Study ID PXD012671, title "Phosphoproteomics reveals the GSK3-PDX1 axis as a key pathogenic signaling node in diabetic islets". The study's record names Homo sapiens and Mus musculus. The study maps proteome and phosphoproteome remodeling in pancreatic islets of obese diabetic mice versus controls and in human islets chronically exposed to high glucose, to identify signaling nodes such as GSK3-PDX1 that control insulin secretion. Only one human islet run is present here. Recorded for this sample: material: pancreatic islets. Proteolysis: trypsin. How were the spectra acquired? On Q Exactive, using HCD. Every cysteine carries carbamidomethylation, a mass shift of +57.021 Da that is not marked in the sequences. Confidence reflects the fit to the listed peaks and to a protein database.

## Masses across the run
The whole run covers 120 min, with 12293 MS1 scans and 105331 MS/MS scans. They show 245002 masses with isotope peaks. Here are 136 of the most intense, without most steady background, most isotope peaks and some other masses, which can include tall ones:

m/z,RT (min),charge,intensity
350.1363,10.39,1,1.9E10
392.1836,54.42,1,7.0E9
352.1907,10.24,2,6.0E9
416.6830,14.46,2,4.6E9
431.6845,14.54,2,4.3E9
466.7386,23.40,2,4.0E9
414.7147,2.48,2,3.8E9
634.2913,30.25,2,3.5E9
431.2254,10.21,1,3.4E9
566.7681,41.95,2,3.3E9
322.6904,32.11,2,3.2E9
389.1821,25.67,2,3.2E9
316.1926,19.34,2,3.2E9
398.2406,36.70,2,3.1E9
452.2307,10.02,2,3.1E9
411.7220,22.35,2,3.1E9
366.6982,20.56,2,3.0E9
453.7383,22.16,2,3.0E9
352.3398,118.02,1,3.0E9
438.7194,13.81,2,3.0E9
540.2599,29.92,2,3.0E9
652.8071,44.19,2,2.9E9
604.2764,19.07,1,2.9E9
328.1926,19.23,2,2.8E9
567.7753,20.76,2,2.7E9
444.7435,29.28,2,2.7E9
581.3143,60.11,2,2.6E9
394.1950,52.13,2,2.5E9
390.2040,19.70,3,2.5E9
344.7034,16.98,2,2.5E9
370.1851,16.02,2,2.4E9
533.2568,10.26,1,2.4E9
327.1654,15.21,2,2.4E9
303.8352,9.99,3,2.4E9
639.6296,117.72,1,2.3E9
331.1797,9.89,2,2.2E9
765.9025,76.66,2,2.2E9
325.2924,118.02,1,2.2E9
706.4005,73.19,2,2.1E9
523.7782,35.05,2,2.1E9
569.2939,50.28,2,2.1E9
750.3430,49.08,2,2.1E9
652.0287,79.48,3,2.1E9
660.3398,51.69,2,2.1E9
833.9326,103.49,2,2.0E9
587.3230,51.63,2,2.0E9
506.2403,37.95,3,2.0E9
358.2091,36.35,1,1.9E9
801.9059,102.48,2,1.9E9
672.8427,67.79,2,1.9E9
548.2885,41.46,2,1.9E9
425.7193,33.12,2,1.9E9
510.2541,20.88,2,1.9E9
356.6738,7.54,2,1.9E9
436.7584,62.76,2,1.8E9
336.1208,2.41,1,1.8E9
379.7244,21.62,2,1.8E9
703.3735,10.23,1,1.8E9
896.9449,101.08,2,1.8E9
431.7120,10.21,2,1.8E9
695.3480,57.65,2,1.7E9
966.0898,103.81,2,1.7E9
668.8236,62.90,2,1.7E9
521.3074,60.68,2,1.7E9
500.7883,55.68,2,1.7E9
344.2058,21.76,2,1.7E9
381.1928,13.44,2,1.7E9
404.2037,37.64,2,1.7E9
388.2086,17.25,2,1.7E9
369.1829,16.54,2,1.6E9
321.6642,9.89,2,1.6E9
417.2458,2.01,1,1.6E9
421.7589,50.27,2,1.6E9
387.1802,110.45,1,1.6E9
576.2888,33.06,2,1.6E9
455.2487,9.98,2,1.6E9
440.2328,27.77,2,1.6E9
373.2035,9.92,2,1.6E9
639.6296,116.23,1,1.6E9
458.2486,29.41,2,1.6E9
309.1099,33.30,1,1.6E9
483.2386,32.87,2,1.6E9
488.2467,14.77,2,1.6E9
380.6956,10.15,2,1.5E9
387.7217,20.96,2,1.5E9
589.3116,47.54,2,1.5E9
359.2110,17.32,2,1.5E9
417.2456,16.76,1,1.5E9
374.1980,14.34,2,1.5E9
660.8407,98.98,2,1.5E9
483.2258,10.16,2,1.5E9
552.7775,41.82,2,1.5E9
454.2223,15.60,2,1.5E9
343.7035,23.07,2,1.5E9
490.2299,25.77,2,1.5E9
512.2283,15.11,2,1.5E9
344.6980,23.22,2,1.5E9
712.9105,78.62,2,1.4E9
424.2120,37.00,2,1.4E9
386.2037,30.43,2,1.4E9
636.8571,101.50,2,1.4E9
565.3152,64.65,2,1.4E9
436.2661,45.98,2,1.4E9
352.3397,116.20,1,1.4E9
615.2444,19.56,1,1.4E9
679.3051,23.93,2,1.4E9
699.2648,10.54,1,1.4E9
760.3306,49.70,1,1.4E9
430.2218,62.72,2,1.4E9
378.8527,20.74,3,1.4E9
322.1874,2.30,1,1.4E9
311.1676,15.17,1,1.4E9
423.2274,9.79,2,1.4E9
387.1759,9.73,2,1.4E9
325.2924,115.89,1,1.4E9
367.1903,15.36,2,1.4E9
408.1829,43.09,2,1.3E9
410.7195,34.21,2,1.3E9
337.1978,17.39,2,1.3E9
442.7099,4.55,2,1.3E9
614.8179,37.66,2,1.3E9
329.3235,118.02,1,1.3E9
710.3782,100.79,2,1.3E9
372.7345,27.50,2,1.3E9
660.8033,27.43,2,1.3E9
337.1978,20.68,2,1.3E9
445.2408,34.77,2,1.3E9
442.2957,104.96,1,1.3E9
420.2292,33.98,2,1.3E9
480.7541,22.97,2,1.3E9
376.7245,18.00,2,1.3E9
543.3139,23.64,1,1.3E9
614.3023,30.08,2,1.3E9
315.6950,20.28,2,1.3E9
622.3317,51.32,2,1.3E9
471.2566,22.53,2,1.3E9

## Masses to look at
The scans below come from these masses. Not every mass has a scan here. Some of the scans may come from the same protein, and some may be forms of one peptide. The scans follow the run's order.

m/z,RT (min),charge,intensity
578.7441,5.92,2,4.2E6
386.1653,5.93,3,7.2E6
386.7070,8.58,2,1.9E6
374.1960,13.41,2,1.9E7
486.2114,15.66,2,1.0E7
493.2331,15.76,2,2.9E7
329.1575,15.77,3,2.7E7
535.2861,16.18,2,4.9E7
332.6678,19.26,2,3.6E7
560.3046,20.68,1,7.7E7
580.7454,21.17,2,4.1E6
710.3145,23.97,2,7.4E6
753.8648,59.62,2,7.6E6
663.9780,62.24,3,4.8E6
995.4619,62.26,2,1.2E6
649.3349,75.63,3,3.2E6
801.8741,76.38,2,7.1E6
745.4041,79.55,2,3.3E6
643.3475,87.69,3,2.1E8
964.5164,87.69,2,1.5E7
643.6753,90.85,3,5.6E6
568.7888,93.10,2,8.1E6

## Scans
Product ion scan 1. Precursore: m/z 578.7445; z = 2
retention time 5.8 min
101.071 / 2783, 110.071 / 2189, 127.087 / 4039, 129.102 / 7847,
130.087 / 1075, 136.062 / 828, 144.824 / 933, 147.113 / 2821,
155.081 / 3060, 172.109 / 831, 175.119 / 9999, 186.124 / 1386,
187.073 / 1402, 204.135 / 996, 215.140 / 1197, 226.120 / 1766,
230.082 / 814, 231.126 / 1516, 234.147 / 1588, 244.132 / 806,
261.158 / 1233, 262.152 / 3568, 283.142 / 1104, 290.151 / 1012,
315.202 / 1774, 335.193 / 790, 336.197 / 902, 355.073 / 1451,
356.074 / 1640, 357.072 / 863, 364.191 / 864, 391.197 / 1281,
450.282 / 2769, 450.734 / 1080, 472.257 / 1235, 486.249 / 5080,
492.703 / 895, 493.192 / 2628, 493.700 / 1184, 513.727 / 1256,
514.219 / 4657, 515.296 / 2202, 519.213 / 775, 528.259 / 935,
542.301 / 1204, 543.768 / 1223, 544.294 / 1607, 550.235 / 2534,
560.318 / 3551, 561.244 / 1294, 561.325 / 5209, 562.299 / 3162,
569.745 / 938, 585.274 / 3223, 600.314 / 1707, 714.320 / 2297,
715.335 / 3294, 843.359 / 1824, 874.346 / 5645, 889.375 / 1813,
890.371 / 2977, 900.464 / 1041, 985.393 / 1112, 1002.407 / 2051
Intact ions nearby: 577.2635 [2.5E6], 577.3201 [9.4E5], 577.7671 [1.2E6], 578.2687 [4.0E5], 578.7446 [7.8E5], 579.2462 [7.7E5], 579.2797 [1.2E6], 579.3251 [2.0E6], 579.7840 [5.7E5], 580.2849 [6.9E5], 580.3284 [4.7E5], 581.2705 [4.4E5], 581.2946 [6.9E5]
Labelled peaks:
y1 +R	175.119
y2 +S	262.152
y3 +E	391.197
y4 +H	528.259
y5 +G	585.274
y6 +E	714.320
y7 +C	874.346
y8 +Q	1002.407
y9++ +P	550.235
b2 +GP	155.081
b3 +Q	283.142
y8-NH3	985.393
y8-H2O++	492.703
y8-NH3++	493.192
a2	127.087
parent-H2O++	569.745
Q immonium	101.071
H immonium	110.071
Leading candidate: GPQCEGHESR
Confidence: 0.99
Also possible: -
Apparently also in the isolation window: ADAGKDGNNPAK (2+, m/z 579.28): y1 147.113, b2 187.073, y3 315.202, y6 600.314, y7 715.335, b9 843.359

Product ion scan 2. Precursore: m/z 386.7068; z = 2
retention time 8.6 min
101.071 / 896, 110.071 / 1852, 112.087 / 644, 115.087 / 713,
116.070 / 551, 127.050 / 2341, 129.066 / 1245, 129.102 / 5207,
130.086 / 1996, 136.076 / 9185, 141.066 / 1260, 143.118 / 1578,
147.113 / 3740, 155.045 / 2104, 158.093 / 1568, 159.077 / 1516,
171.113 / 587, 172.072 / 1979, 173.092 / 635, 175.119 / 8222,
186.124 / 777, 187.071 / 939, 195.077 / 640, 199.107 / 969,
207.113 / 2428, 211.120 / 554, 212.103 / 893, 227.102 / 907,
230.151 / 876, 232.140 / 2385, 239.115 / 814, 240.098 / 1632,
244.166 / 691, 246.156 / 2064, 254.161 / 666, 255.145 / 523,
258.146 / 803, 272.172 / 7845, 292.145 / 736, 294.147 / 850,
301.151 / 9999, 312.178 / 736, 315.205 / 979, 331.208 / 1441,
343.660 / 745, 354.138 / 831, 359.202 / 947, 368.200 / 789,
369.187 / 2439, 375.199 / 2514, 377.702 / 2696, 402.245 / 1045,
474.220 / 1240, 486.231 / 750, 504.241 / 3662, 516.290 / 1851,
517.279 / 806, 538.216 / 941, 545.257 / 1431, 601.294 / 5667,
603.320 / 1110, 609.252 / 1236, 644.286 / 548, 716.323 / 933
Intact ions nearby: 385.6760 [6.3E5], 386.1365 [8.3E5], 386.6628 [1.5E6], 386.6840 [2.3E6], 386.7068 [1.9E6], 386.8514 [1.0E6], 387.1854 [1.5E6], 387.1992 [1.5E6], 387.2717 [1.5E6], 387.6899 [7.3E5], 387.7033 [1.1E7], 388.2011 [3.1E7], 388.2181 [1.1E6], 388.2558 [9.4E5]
Labelled peaks:
y1 +R	175.119
y2 +G	232.140
y3 +V	331.208
y4 +A	402.245
y5 +N	516.290
y1-NH3	158.093
b2-H2O	239.115
b2-NH3	240.098
b3-NH3	354.138
a1	101.071
parent-H2O++	377.702
R-NH3 immonium	112.087
Leading candidate: QQNAVGR
Confidence: 0.98
Also possible: -

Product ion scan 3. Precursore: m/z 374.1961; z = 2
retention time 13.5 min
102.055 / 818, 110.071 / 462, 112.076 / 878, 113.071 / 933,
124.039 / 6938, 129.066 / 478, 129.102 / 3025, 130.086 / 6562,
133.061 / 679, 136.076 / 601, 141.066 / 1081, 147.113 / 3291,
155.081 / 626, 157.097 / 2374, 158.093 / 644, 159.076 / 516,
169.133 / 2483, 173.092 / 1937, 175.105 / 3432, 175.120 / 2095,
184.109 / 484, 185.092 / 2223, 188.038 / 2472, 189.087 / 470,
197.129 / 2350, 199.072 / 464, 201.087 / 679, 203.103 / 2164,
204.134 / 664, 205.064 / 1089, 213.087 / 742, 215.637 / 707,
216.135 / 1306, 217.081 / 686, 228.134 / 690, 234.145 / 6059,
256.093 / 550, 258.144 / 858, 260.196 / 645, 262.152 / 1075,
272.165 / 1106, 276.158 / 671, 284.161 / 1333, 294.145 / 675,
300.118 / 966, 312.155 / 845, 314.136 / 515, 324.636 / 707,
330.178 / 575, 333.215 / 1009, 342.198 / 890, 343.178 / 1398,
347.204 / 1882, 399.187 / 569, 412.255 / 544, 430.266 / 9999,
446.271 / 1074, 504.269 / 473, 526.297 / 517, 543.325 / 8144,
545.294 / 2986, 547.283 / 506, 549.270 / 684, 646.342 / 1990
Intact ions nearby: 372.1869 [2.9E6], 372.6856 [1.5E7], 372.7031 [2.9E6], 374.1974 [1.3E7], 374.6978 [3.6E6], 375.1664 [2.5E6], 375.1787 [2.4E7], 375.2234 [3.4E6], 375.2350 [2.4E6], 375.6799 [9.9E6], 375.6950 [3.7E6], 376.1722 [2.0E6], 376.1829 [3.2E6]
Labelled peaks:
y1 +K	147.113
y2 +S	234.145
y3 +V	333.215
y4 +P	430.266
y4++	215.637
y5 +D	545.294
y6 +T	646.342
b2 +TT	203.103
y1-H2O	129.102
y1-NH3	130.086
y2-H2O	216.135
y4-H2O	412.255
b2-H2O	185.092
b3-H2O	300.118
int PV-CO	169.133
int TD-CO	189.087
int PV	197.129
int TD-H2O	199.072
int DP	213.087
int TD	217.081
int PVS	284.161
int DPV	312.155
int TDP	314.136
int DPVS	399.187
Leading candidate: TTDPVSK
Confidence: 0.90
Also possible: -

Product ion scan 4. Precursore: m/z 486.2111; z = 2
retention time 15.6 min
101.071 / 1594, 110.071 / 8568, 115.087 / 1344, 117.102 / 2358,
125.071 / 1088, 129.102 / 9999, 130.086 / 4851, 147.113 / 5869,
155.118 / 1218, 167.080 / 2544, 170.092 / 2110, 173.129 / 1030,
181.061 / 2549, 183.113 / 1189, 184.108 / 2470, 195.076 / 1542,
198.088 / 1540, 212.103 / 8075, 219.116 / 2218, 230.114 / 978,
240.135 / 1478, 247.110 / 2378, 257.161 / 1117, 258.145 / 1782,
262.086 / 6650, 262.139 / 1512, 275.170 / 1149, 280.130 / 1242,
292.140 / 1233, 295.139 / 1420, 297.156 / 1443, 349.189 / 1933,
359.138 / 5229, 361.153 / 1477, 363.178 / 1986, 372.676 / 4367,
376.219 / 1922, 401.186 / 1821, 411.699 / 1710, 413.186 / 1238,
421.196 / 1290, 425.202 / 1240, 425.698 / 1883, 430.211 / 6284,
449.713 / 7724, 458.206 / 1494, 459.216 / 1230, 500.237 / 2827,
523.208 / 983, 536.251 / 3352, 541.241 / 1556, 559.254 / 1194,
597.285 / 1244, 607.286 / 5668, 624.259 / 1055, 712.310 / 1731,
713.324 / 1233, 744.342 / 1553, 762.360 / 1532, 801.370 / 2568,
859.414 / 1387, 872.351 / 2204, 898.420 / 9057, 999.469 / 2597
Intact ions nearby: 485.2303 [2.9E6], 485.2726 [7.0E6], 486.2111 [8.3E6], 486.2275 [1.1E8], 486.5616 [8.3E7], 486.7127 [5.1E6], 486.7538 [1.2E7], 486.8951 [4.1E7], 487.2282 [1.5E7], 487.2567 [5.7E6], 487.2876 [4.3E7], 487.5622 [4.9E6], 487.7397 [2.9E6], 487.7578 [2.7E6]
Labelled peaks:
y1 +K	147.113
y2 +D	262.139
y3 +Y	425.202
y5 +AT	597.285
y6 +D	712.310
y7 +C	872.351
y1-H2O	129.102
y1-NH3	130.086
Leading candidate: VCDATYDK
Confidence: 0.90
Also possible: -

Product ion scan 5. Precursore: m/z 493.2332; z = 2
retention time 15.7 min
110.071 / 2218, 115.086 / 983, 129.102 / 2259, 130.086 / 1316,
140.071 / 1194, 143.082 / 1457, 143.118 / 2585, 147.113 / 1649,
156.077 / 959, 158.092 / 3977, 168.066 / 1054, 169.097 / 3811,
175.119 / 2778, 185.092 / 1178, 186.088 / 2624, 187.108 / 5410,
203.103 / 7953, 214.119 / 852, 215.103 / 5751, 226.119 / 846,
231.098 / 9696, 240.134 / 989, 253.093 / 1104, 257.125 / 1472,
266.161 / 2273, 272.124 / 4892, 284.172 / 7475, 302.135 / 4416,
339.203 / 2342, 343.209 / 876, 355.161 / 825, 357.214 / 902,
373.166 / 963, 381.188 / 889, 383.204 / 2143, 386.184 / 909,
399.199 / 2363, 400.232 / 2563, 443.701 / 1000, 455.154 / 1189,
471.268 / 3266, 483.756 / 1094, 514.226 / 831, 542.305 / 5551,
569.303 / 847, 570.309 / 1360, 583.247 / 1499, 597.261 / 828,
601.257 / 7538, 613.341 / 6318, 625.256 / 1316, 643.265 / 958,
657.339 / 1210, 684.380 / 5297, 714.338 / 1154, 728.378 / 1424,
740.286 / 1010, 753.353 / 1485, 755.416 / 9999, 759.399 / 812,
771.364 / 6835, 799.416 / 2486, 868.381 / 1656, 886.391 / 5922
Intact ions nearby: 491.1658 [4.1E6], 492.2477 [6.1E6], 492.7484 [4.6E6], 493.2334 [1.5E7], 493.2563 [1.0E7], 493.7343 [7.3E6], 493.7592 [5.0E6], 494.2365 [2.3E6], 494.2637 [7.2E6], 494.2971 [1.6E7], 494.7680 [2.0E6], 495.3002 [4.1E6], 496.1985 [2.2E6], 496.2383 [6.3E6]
Labelled peaks:
y1 +K	147.113
y2 +H	284.172
y3 +D	399.199
y4 +D	514.226
y5 +S	601.257
y6 +L	714.338
y7 +G	771.364
y7++	386.184
y8 +D	886.391
y8++	443.701
b2 +VD	215.103
b3 +G	272.124
y1-H2O	129.102
y1-NH3	130.086
y2-H2O	266.161
y3-H2O	381.188
y5-H2O	583.247
y7-H2O	753.353
y8-H2O	868.381
a2	187.108
int SDDH	455.154
H immonium	110.071
Leading candidate: VDGLSDDHK
Confidence: 0.99
Also possible: -

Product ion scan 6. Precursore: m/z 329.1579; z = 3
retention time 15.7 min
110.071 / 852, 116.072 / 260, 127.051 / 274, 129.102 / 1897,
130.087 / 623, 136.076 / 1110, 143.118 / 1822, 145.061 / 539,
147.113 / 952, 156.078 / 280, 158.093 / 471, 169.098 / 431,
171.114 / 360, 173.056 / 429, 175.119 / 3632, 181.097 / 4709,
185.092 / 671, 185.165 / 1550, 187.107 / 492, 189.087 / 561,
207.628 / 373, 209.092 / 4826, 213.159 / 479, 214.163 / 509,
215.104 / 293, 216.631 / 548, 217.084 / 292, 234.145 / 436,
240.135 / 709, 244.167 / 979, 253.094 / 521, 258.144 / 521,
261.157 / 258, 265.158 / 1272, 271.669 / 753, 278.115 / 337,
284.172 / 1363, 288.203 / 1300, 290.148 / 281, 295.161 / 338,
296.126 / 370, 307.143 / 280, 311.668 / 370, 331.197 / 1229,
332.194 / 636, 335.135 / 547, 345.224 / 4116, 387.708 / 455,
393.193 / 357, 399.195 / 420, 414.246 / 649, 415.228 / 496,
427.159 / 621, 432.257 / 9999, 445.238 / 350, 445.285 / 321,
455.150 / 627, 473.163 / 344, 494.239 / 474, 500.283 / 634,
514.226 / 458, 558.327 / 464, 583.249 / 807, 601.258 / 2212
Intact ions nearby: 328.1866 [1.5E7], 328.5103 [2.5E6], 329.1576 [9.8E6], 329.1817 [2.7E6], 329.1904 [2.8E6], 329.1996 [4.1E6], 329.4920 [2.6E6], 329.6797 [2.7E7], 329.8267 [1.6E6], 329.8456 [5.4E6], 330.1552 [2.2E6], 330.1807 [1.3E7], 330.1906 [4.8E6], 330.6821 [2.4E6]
The same neutral mass as scan 5, at another charge and at about the same time. Shared peaks include that scan's b2, y1, y2, y3, y4 and y5.
Labelled peaks:
y1 +K	147.113
y2 +H	284.172
y3 +D	399.195
y4 +D	514.226
y5 +S	601.258
b2 +VD	215.104
y1-H2O	129.102
y1-NH3	130.087
y5-H2O	583.249
a2	187.107
H immonium	110.071
Leading candidate: VDGLSDDHK
Confidence: 0.90
Also possible: -

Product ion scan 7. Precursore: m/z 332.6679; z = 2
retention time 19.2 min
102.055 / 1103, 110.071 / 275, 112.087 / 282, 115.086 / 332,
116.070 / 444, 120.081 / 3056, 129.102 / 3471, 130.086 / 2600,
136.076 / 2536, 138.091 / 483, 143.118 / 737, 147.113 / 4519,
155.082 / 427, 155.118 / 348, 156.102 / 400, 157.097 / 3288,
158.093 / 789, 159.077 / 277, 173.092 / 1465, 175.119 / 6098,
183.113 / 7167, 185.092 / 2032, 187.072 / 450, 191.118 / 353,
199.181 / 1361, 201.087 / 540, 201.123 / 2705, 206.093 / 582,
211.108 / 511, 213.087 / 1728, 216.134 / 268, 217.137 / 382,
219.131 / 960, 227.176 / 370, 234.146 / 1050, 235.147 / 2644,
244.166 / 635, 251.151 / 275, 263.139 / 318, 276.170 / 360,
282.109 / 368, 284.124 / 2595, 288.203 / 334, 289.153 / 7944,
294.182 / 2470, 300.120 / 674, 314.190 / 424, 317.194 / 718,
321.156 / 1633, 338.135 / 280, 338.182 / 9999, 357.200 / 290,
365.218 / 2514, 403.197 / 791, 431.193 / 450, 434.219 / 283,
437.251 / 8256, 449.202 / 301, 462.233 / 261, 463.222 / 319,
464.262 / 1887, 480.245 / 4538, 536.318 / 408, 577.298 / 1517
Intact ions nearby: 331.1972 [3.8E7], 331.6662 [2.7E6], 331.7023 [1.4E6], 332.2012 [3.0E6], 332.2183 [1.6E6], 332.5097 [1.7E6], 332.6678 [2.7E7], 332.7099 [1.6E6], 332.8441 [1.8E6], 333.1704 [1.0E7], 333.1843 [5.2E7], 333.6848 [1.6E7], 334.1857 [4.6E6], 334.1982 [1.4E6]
Labelled peaks: no ion series assigned
Leading candidate: no confident match

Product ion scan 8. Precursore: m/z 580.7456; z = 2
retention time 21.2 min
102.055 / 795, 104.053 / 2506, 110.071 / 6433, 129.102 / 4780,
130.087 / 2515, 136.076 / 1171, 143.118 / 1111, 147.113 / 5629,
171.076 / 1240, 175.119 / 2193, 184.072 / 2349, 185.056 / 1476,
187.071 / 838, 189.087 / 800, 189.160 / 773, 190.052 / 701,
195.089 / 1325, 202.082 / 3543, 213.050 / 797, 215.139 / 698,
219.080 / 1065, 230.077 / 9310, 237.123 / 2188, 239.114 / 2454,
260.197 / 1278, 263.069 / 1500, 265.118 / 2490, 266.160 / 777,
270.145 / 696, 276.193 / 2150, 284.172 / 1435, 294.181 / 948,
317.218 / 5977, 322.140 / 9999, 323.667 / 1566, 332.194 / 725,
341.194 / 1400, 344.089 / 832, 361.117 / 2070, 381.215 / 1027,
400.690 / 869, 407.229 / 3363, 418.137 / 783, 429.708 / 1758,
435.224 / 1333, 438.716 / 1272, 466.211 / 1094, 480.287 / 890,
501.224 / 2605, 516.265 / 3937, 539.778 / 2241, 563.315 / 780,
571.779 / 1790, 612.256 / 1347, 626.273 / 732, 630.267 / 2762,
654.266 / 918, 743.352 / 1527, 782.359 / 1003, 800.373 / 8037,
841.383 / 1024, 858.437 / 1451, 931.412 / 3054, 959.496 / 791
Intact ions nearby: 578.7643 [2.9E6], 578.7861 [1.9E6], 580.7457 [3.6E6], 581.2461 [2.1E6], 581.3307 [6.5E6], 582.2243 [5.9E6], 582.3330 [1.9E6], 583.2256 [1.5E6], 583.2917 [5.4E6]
Labelled peaks:
y1 +K	147.113
y2 +H	284.172
y3 +G	341.194
y4 +C	501.224
y5 +E	630.267
y6 +L	743.352
y7 +G	800.373
y7++	400.690
y8 +M	931.412
y8++	466.211
b2 +ND	230.077
b3 +M	361.117
b4 +G	418.137
y1-H2O	129.102
y1-NH3	130.087
y2-H2O	266.160
y5-H2O	612.256
y7-H2O	782.359
b2-NH3	213.050
b3-NH3	344.089
a2	202.082
int GH	195.089
E immonium	102.055
M immonium	104.053
H immonium	110.071
Leading candidate: NDMGLECGHK
Confidence: 0.99
Also possible: -

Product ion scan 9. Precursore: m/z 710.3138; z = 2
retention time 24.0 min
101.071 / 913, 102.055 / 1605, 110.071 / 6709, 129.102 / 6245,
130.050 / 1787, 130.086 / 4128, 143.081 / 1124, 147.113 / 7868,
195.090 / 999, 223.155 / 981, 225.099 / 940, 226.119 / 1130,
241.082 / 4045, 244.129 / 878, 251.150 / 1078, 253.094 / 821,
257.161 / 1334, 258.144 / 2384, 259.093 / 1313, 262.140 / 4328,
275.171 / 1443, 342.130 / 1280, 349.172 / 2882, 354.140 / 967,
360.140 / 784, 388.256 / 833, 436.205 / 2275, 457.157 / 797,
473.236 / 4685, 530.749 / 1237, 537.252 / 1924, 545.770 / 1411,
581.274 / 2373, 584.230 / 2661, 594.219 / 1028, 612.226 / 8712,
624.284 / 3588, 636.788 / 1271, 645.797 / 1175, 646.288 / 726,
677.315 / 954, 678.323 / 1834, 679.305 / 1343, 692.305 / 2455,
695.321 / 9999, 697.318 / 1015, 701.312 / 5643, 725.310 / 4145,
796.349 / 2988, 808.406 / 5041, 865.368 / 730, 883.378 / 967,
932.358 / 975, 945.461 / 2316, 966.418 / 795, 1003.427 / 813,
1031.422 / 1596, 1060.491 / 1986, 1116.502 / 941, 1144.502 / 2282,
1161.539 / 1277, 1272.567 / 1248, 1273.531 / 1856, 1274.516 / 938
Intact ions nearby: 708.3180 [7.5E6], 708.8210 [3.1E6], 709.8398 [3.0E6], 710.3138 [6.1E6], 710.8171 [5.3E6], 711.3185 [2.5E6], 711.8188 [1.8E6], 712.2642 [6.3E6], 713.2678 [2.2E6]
Labelled peaks:
y1 +K	147.113
y2 +D	262.140
y3 +S	349.172
y4 +S	436.205
y5 +T	537.252
y6 +S	624.284
y7 +A	695.321
y8 +I	808.406
y9 +H	945.461
y9++	473.236
y10 +D	1060.491
y10++	530.749
y11 +T	1161.539
y11++	581.274
y12++ +E	645.797
b1 +(+42.01)-S	130.050
b2 +E	259.093
b3 +T	360.140
b5 +DH	612.226
b6 +I	725.310
b7 +A	796.349
b8 +S	883.378
b12	1273.531
y1-H2O	129.102
y1-NH3	130.086
y2-H2O	244.129
y7-H2O	677.315
y11-NH3	1144.502
y12-H2O	1272.567
y12-H2O++	636.788
b2-H2O	241.082
b3-H2O	342.130
b4-H2O	457.157
b5-H2O	594.219
b8-H2O	865.368
b9-H2O	966.418
a1	102.055
a5	584.230
a6	697.318
parent-H2O++	701.312
int HI-CO	223.155
int DH-CO	225.099
int HI	251.150
int DH	253.094
int TDH	354.140
H immonium	110.071
Leading candidate: (+42.01)-SETDHIASTSSDK
Confidence: 0.99
Also possible: -

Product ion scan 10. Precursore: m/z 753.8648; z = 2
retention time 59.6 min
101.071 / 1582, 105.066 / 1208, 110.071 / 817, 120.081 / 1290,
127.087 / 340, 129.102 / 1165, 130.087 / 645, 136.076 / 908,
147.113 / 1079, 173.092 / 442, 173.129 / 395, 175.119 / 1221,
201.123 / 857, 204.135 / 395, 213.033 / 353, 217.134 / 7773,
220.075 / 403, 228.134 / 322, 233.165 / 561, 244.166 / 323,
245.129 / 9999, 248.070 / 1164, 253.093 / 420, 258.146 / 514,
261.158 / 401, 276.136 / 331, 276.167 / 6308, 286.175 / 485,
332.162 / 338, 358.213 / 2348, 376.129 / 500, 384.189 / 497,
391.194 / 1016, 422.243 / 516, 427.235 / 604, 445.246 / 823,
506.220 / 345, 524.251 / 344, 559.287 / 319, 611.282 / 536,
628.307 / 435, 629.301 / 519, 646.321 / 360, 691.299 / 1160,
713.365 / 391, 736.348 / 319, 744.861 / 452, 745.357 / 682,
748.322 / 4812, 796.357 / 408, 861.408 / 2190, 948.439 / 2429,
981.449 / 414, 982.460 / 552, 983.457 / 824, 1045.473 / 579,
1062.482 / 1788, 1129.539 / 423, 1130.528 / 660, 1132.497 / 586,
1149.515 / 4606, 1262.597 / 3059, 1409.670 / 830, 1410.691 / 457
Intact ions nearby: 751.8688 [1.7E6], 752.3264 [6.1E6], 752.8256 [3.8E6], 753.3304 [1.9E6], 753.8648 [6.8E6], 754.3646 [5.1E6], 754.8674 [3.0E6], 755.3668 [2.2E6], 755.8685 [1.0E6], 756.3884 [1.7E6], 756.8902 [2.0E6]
Labelled peaks:
y1 +R	175.119
y2 +T	276.167
y3 +D	391.194
y4 +D	506.220
y6 +GQ	691.299
y7 +G	748.322
y8 +L	861.408
y9 +S	948.439
y10 +N	1062.482
y11 +S	1149.515
y12 +L	1262.597
y13 +F	1409.670
b2 +PF	245.129
b3 +L	358.213
b4 +S	445.246
b5 +N	559.287
b6 +S	646.321
y11-NH3	1132.497
b4-H2O	427.235
b6-H2O	628.307
a2	217.134
parent-H2O++	744.861
parent-NH3++	745.357
int LS-CO	173.129
int LS	201.123
int LGG	228.134
int FL-CO	233.165
int SLG	258.146
int FL	261.158
Q immonium	101.071
F immonium	120.081
Leading candidate: PFLSNSLGGQDDTR
Confidence: 0.99
Also possible: -

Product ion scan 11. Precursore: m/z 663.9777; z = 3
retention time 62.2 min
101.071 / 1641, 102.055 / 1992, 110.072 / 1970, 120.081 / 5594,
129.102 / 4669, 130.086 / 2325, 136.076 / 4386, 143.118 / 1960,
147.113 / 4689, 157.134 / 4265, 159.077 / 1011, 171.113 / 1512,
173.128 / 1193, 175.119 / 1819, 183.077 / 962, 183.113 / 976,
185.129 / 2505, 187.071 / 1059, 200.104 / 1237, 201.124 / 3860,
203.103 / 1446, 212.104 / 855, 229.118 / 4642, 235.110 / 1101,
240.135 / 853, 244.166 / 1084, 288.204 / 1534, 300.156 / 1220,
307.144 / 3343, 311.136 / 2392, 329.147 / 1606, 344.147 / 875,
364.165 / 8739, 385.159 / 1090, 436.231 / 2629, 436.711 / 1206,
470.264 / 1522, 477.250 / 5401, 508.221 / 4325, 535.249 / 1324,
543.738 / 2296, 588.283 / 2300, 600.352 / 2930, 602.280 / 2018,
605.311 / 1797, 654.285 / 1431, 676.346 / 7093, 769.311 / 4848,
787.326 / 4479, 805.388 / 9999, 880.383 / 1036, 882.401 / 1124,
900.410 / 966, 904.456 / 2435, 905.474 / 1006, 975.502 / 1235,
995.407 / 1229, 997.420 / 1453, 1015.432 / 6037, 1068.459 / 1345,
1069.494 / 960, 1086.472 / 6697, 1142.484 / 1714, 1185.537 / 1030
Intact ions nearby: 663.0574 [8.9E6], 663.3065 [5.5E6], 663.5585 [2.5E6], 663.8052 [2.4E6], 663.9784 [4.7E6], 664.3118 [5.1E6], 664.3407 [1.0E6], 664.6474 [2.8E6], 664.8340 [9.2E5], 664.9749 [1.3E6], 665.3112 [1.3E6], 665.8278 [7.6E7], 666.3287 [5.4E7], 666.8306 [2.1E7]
Labelled peaks:
y1 +K	147.113
y2 +C	307.144
y3 +G	364.165
y4 +I	477.250
y5 +Q	605.311
y6 +A	676.346
y7 +E	805.388
y8 +V	904.456
y9 +A	975.502
b2 +EG	187.071
b7	787.326
b8 +L	900.410
b9 +D	1015.432
b9++	508.221
b10 +A	1086.472
b10++	543.738
b11 +V	1185.537
y1-H2O	129.102
y1-NH3	130.086
y5-NH3	588.283
b6-H2O	654.285
b7-H2O	769.311
b7-H2O++	385.159
b8-H2O	882.401
b9-H2O	997.420
b10-H2O	1068.459
a1	102.055
a2	159.077
int AV-CO	143.118
int AV	171.113
int AQ	200.104
int DL-CO	201.124
int DL	229.118
int LDA	300.156
int EAQ-H2O	311.136
int EAQ	329.147
int DLD	344.147
Q immonium	101.071
Leading candidate: EGAREEDLDAVEAQIGCK
Confidence: 0.99
Also possible: -

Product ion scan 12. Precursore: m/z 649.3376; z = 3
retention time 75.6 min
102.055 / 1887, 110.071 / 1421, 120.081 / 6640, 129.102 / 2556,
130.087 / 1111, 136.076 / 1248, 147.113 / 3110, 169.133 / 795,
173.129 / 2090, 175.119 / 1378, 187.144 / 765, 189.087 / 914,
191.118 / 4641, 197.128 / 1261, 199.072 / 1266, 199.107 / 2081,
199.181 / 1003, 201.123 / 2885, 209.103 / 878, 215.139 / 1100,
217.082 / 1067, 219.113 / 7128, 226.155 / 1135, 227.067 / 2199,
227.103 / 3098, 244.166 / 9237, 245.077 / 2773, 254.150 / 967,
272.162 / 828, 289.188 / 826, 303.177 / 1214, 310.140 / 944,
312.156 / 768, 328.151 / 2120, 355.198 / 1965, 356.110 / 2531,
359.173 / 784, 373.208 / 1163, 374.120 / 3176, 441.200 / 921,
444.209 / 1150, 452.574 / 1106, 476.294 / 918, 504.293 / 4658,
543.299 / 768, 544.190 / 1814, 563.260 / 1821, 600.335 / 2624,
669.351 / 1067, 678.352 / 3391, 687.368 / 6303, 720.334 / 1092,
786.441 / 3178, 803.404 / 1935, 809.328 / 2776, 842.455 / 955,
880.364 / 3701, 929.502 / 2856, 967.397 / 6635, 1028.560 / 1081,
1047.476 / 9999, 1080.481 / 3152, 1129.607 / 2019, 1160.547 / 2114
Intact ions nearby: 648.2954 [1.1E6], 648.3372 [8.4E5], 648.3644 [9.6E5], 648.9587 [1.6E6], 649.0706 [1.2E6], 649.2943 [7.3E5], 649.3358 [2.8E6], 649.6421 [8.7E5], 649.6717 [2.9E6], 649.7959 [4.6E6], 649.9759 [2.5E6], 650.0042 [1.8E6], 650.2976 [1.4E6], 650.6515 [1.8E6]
Labelled peaks:
y1 +K	147.113
y2 +P	244.166
y3 +E	373.208
y5++ +AV	272.162
y6 +G	600.335
y7 +S	687.368
y8 +V	786.441
b4	504.293
b7 +PSD	803.404
b9 +ED	1047.476
y1-H2O	129.102
y1-NH3	130.087
y2-H2O	226.155
y3-H2O	355.198
y7-H2O	669.351
b2-NH3++	120.081
int PSDED	544.190
E immonium	102.055
Leading candidate: RVTFPSDEDIVSGAVEPK
Confidence: 0.99
Also possible: -
Apparently also in the isolation window: FALSAMDMEQR (2+, m/z 649.80): y1 175.119, b2 219.113, y2 303.177, y4 563.260, y6 809.328, y7 880.364, y8 967.397, y9 1080.481

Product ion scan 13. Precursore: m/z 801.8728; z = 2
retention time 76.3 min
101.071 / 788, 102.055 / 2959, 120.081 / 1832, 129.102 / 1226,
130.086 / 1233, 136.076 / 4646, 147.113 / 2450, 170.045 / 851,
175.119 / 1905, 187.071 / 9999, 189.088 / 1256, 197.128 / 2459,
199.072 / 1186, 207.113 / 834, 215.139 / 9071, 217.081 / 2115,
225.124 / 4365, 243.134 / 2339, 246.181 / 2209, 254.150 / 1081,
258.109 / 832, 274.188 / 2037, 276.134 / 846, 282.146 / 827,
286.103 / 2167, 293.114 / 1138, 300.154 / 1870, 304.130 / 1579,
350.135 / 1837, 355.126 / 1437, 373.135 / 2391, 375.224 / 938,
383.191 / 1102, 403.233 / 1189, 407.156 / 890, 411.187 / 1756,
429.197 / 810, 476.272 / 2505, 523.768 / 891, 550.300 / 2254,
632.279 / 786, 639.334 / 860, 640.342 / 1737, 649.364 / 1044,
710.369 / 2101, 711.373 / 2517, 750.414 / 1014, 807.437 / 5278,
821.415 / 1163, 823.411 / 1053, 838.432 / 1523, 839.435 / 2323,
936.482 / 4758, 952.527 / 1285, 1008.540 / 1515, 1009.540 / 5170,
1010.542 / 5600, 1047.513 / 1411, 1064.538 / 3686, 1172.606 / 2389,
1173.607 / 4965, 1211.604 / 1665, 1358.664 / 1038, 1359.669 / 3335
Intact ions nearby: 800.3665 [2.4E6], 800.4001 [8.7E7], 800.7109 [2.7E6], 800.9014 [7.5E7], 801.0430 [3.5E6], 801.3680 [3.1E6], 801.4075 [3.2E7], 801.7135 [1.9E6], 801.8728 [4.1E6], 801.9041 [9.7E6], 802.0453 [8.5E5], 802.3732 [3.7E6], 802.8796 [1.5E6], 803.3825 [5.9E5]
Labelled peaks:
y1 +R	175.119
y2 +V	274.188
y3 +E	403.233
y4 +F	550.300
y5 +V	649.364
y6 +T	750.414
y7 +G	807.437
y8 +E	936.482
y9 +Q	1064.538
y10 +F	1211.604
b2 +DT	217.081
y9-NH3	1047.513
y9-H2O++	523.768
b2-H2O	199.072
b3-H2O	286.103
b4-H2O	373.135
a2	189.088
Q immonium	101.071
E immonium	102.055
F immonium	120.081
Leading candidate: DTSSFQEGTVFEVR via the M+1 peak
Confidence: 0.90
Also possible: -

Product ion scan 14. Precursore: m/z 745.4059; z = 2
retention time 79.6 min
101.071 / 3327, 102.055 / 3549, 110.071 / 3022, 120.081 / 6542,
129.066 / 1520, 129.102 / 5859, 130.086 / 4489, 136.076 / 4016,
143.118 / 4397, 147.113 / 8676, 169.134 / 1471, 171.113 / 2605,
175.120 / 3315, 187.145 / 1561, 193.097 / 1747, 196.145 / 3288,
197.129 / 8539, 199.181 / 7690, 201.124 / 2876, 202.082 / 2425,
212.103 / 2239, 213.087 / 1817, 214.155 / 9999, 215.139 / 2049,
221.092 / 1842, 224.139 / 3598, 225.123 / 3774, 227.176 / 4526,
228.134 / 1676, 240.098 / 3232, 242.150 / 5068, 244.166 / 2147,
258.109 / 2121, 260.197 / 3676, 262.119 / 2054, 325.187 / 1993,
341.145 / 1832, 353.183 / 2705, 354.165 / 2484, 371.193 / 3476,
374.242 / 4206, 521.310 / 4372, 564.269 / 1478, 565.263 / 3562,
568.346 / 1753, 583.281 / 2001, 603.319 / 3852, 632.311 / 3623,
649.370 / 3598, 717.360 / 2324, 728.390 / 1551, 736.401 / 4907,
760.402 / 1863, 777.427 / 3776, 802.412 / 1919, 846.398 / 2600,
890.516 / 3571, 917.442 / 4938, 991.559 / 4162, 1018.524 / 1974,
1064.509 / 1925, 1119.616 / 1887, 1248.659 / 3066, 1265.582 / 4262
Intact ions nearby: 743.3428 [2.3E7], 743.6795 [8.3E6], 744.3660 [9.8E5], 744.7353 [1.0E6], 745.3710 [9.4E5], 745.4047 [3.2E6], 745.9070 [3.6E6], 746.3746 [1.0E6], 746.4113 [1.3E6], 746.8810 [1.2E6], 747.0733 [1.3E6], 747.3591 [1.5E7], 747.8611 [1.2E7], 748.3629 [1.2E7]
Labelled peaks:
y1 +K	147.113
y2 +I	260.197
y3 +N	374.242
y4 +F	521.310
y5 +Q	649.370
y6 +Q	777.427
y7 +L	890.516
y8 +T	991.559
y9 +Q	1119.616
y10 +E	1248.659
b2 +QL	242.150
b3 +E	371.193
y1-H2O	129.102
y1-NH3	130.086
y6-NH3	760.402
b2-H2O	224.139
b2-NH3	225.123
b3-H2O	353.183
b3-NH3	354.165
a1	101.071
a2	214.155
parent-H2O++	736.401
int TL-CO	187.145
int TL-H2O	197.129
int TL	215.139
int NI	228.134
int EQ-H2O	240.098
int EQ	258.109
int FN	262.119
E immonium	102.055
F immonium	120.081
Leading candidate: QLEQTLQQFNIK
Confidence: 0.99
Also possible: -
Apparently also in the isolation window: ILSNFAENPDMLK (2+, m/z 746.38): b2 227.176, y5 603.319, y6 717.360, y7 846.398, y8 917.442, y9 1064.509, y11 1265.582

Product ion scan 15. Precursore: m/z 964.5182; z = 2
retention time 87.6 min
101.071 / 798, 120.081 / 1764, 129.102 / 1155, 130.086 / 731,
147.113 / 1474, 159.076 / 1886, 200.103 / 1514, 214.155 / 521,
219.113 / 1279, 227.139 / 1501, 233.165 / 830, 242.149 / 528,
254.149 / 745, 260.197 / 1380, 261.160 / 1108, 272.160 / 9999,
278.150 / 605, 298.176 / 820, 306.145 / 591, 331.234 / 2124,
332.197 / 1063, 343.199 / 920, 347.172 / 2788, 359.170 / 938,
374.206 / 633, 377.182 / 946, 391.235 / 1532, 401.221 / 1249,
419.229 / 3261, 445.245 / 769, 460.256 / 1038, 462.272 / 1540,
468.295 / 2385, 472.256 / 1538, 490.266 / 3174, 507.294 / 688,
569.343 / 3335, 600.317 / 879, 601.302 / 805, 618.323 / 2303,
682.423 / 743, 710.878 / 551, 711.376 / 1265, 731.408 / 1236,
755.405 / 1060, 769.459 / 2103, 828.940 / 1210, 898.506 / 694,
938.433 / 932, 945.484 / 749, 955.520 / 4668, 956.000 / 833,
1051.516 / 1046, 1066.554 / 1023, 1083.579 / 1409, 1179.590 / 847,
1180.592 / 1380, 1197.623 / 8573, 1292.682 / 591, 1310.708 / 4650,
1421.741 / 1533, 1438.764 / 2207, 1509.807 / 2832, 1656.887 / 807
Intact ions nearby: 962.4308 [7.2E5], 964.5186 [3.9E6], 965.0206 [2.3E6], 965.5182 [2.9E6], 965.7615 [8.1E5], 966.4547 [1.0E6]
Labelled peaks:
y1 +K	147.113
y2 +L	260.197
y3 +A	331.234
y4 +H	468.295
y5 +T	569.343
y6 +I	682.423
y7 +S	769.459
y8 +E	898.506
y9 +G	955.520
y10 +Q	1083.579
y11 +N	1197.623
y12 +I	1310.708
y13 +Q	1438.764
y14 +A	1509.807
y14++	755.405
y15 +F	1656.887
y15++	828.940
b2 +SA	159.076
b3 +L	272.160
b4 +F	419.229
b5 +A	490.266
b6 +Q	618.323
b7 +I	731.408
y1-H2O	129.102
y1-NH3	130.086
y10-NH3	1066.554
y11-NH3	1180.592
y13-NH3	1421.741
y13-H2O++	710.878
y13-NH3++	711.376
b3-H2O	254.149
b4-H2O	401.221
b5-H2O	472.256
b6-H2O	600.317
b6-NH3	601.302
a4	391.235
a5	462.272
parent-NH3++	956.000
int AQ	200.103
int QI-CO	214.155
int FA	219.113
int LF-CO	233.165
int QI	242.149
int LF	261.160
int ALF	332.197
int FAQ	347.172
int LFAQ	460.256
Q immonium	101.071
F immonium	120.081
Leading candidate: SALFAQINQGESITHALK
Confidence: 0.99
Also possible: -

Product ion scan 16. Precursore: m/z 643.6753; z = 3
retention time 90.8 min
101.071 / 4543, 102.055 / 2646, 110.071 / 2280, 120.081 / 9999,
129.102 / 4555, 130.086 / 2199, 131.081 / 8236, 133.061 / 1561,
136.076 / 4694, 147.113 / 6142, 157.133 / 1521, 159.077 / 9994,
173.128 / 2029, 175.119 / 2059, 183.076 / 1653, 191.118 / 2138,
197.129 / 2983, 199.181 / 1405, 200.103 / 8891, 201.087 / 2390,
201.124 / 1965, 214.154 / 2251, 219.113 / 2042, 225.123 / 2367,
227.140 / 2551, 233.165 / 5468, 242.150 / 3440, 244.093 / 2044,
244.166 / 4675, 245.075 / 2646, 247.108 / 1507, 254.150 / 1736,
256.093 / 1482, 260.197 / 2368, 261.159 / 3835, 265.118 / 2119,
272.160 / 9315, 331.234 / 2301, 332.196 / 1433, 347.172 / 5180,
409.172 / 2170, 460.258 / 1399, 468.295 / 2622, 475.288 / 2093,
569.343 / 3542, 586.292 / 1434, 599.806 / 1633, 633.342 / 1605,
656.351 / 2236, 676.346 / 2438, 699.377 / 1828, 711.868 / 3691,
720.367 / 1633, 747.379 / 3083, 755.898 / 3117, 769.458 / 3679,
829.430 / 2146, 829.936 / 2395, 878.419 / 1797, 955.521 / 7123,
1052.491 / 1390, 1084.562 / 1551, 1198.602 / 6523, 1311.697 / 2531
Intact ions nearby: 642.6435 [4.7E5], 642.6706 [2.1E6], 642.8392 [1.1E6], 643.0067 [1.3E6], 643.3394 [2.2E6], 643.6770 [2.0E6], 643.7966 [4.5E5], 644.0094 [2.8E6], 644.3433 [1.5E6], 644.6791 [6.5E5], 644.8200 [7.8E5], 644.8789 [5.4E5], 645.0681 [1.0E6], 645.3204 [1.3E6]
Compared with scan 15, this peptide measures about 0.98 Da heavier. Recurring here: that scan's b3, y1, y2, y3, y4, y5, y7 and y9. Moved by the same mass, divided by the ion's charge: scan 15's y10 to 1084.562, y11 to 1198.602, y12 to 1311.697, y14++ to 755.898, y15++ to 829.430.
Labelled peaks:
y1 +K	147.113
y2 +L	260.197
y3 +A	331.234
y4 +H	468.295
y5 +T	569.343
y7 +SI	769.458
y9 +GE	955.521
y10 +Q(+0.98)	1084.562
y11 +N	1198.602
y11++	599.806
y12 +I	1311.697
y12++	656.351
y14++ +AQ	755.898
y15++ +F	829.430
b2 +SA	159.077
b3 +L	272.160
y1-H2O	129.102
y1-NH3	130.086
y13-NH3++	711.868
y14-NH3++	747.379
b3-H2O	254.150
a2	131.081
a3	244.166
int SI-CO	173.128
int FA-CO	191.118
int AQ	200.103
int SI	201.124
int QI-CO	214.154
int FA	219.113
int LF-CO	233.165
int QI	242.150
int NQ(+0.98)	244.093
int LF	261.159
int ALF	332.196
int FAQ	347.172
int LFAQ	460.258
Q immonium	101.071
E immonium	102.055
H immonium	110.071
F immonium	120.081
y15++ 13C	829.936
Leading candidate: SALFAQINQ(+0.98)GESITHALK
Confidence: 0.75
Also possible: SALFAQIN(+0.98)QGESITHALK 0.25

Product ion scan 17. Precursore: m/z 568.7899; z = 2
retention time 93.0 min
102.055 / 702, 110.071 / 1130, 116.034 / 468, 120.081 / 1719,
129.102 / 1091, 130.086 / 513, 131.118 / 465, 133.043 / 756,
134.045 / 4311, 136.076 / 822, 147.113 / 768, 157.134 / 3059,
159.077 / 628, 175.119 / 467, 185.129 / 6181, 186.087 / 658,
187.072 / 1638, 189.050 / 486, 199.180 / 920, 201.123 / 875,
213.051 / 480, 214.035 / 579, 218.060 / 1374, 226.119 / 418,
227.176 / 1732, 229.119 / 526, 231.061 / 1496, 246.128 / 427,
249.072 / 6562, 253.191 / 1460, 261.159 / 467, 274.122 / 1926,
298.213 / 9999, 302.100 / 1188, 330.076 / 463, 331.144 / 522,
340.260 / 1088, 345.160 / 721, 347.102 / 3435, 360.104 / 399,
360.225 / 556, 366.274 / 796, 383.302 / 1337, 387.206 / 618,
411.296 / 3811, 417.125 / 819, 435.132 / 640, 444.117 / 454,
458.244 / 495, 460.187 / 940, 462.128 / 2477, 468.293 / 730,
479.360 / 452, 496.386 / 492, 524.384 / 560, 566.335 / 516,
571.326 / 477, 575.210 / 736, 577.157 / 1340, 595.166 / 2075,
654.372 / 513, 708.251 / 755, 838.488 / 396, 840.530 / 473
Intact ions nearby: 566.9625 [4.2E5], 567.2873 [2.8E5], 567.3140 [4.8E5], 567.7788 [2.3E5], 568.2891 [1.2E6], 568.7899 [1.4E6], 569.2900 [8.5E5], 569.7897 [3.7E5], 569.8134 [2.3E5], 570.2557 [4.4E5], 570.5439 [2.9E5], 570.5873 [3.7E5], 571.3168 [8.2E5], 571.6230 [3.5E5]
Labelled peaks: no ion series assigned
Leading candidate: no peptide assigned

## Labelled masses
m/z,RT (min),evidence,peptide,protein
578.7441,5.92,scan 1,GPQCEGHESR,SH3PXD2B
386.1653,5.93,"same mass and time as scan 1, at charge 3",GPQCEGHESR,SH3PXD2B
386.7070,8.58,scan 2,QQNAVGR,SH3PXD2B
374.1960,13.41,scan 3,TTDPVSK,SH3PXD2B
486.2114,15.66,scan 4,VCDATYDK,PTP4A2
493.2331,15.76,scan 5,VDGLSDDHK,RRAGC (or a close relative)
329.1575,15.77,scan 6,VDGLSDDHK,RRAGC (or a close relative)
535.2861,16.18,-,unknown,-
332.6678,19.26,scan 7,unknown,-
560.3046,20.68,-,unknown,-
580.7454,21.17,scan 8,NDMGLECGHK,SH3PXD2B
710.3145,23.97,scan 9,(+42.01)-SETDHIASTSSDK,CCDC186
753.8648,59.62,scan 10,PFLSNSLGGQDDTR,SH3PXD2B
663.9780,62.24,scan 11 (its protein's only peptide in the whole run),EGAREEDLDAVEAQIGCK,FBXO3 (rests on one peptide)
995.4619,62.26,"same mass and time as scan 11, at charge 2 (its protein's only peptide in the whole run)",EGAREEDLDAVEAQIGCK,FBXO3 (rests on one peptide)
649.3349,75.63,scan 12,RVTFPSDEDIVSGAVEPK,PPP1R37
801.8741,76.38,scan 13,DTSSFQEGTVFEVR via the M+1 peak,SH3PXD2B
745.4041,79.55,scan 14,QLEQTLQQFNIK,ARFIP2
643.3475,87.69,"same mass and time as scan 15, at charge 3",SALFAQINQGESITHALK,Cap1
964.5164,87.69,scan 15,SALFAQINQGESITHALK,Cap1
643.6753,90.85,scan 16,SALFAQINQ(+0.98)GESITHALK (site uncertain),Cap1
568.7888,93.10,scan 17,unknown,-

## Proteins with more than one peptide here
- Scans 1, 2, 3, 8, 10 and 13: 6 peptides of SH3 and PX domain-containing protein 2B (SH3PXD2B, A1X283). These scans cover residues 306-312, 592-601, 735-741, 780-789, 806-819 and 866-879 of its 911 residues.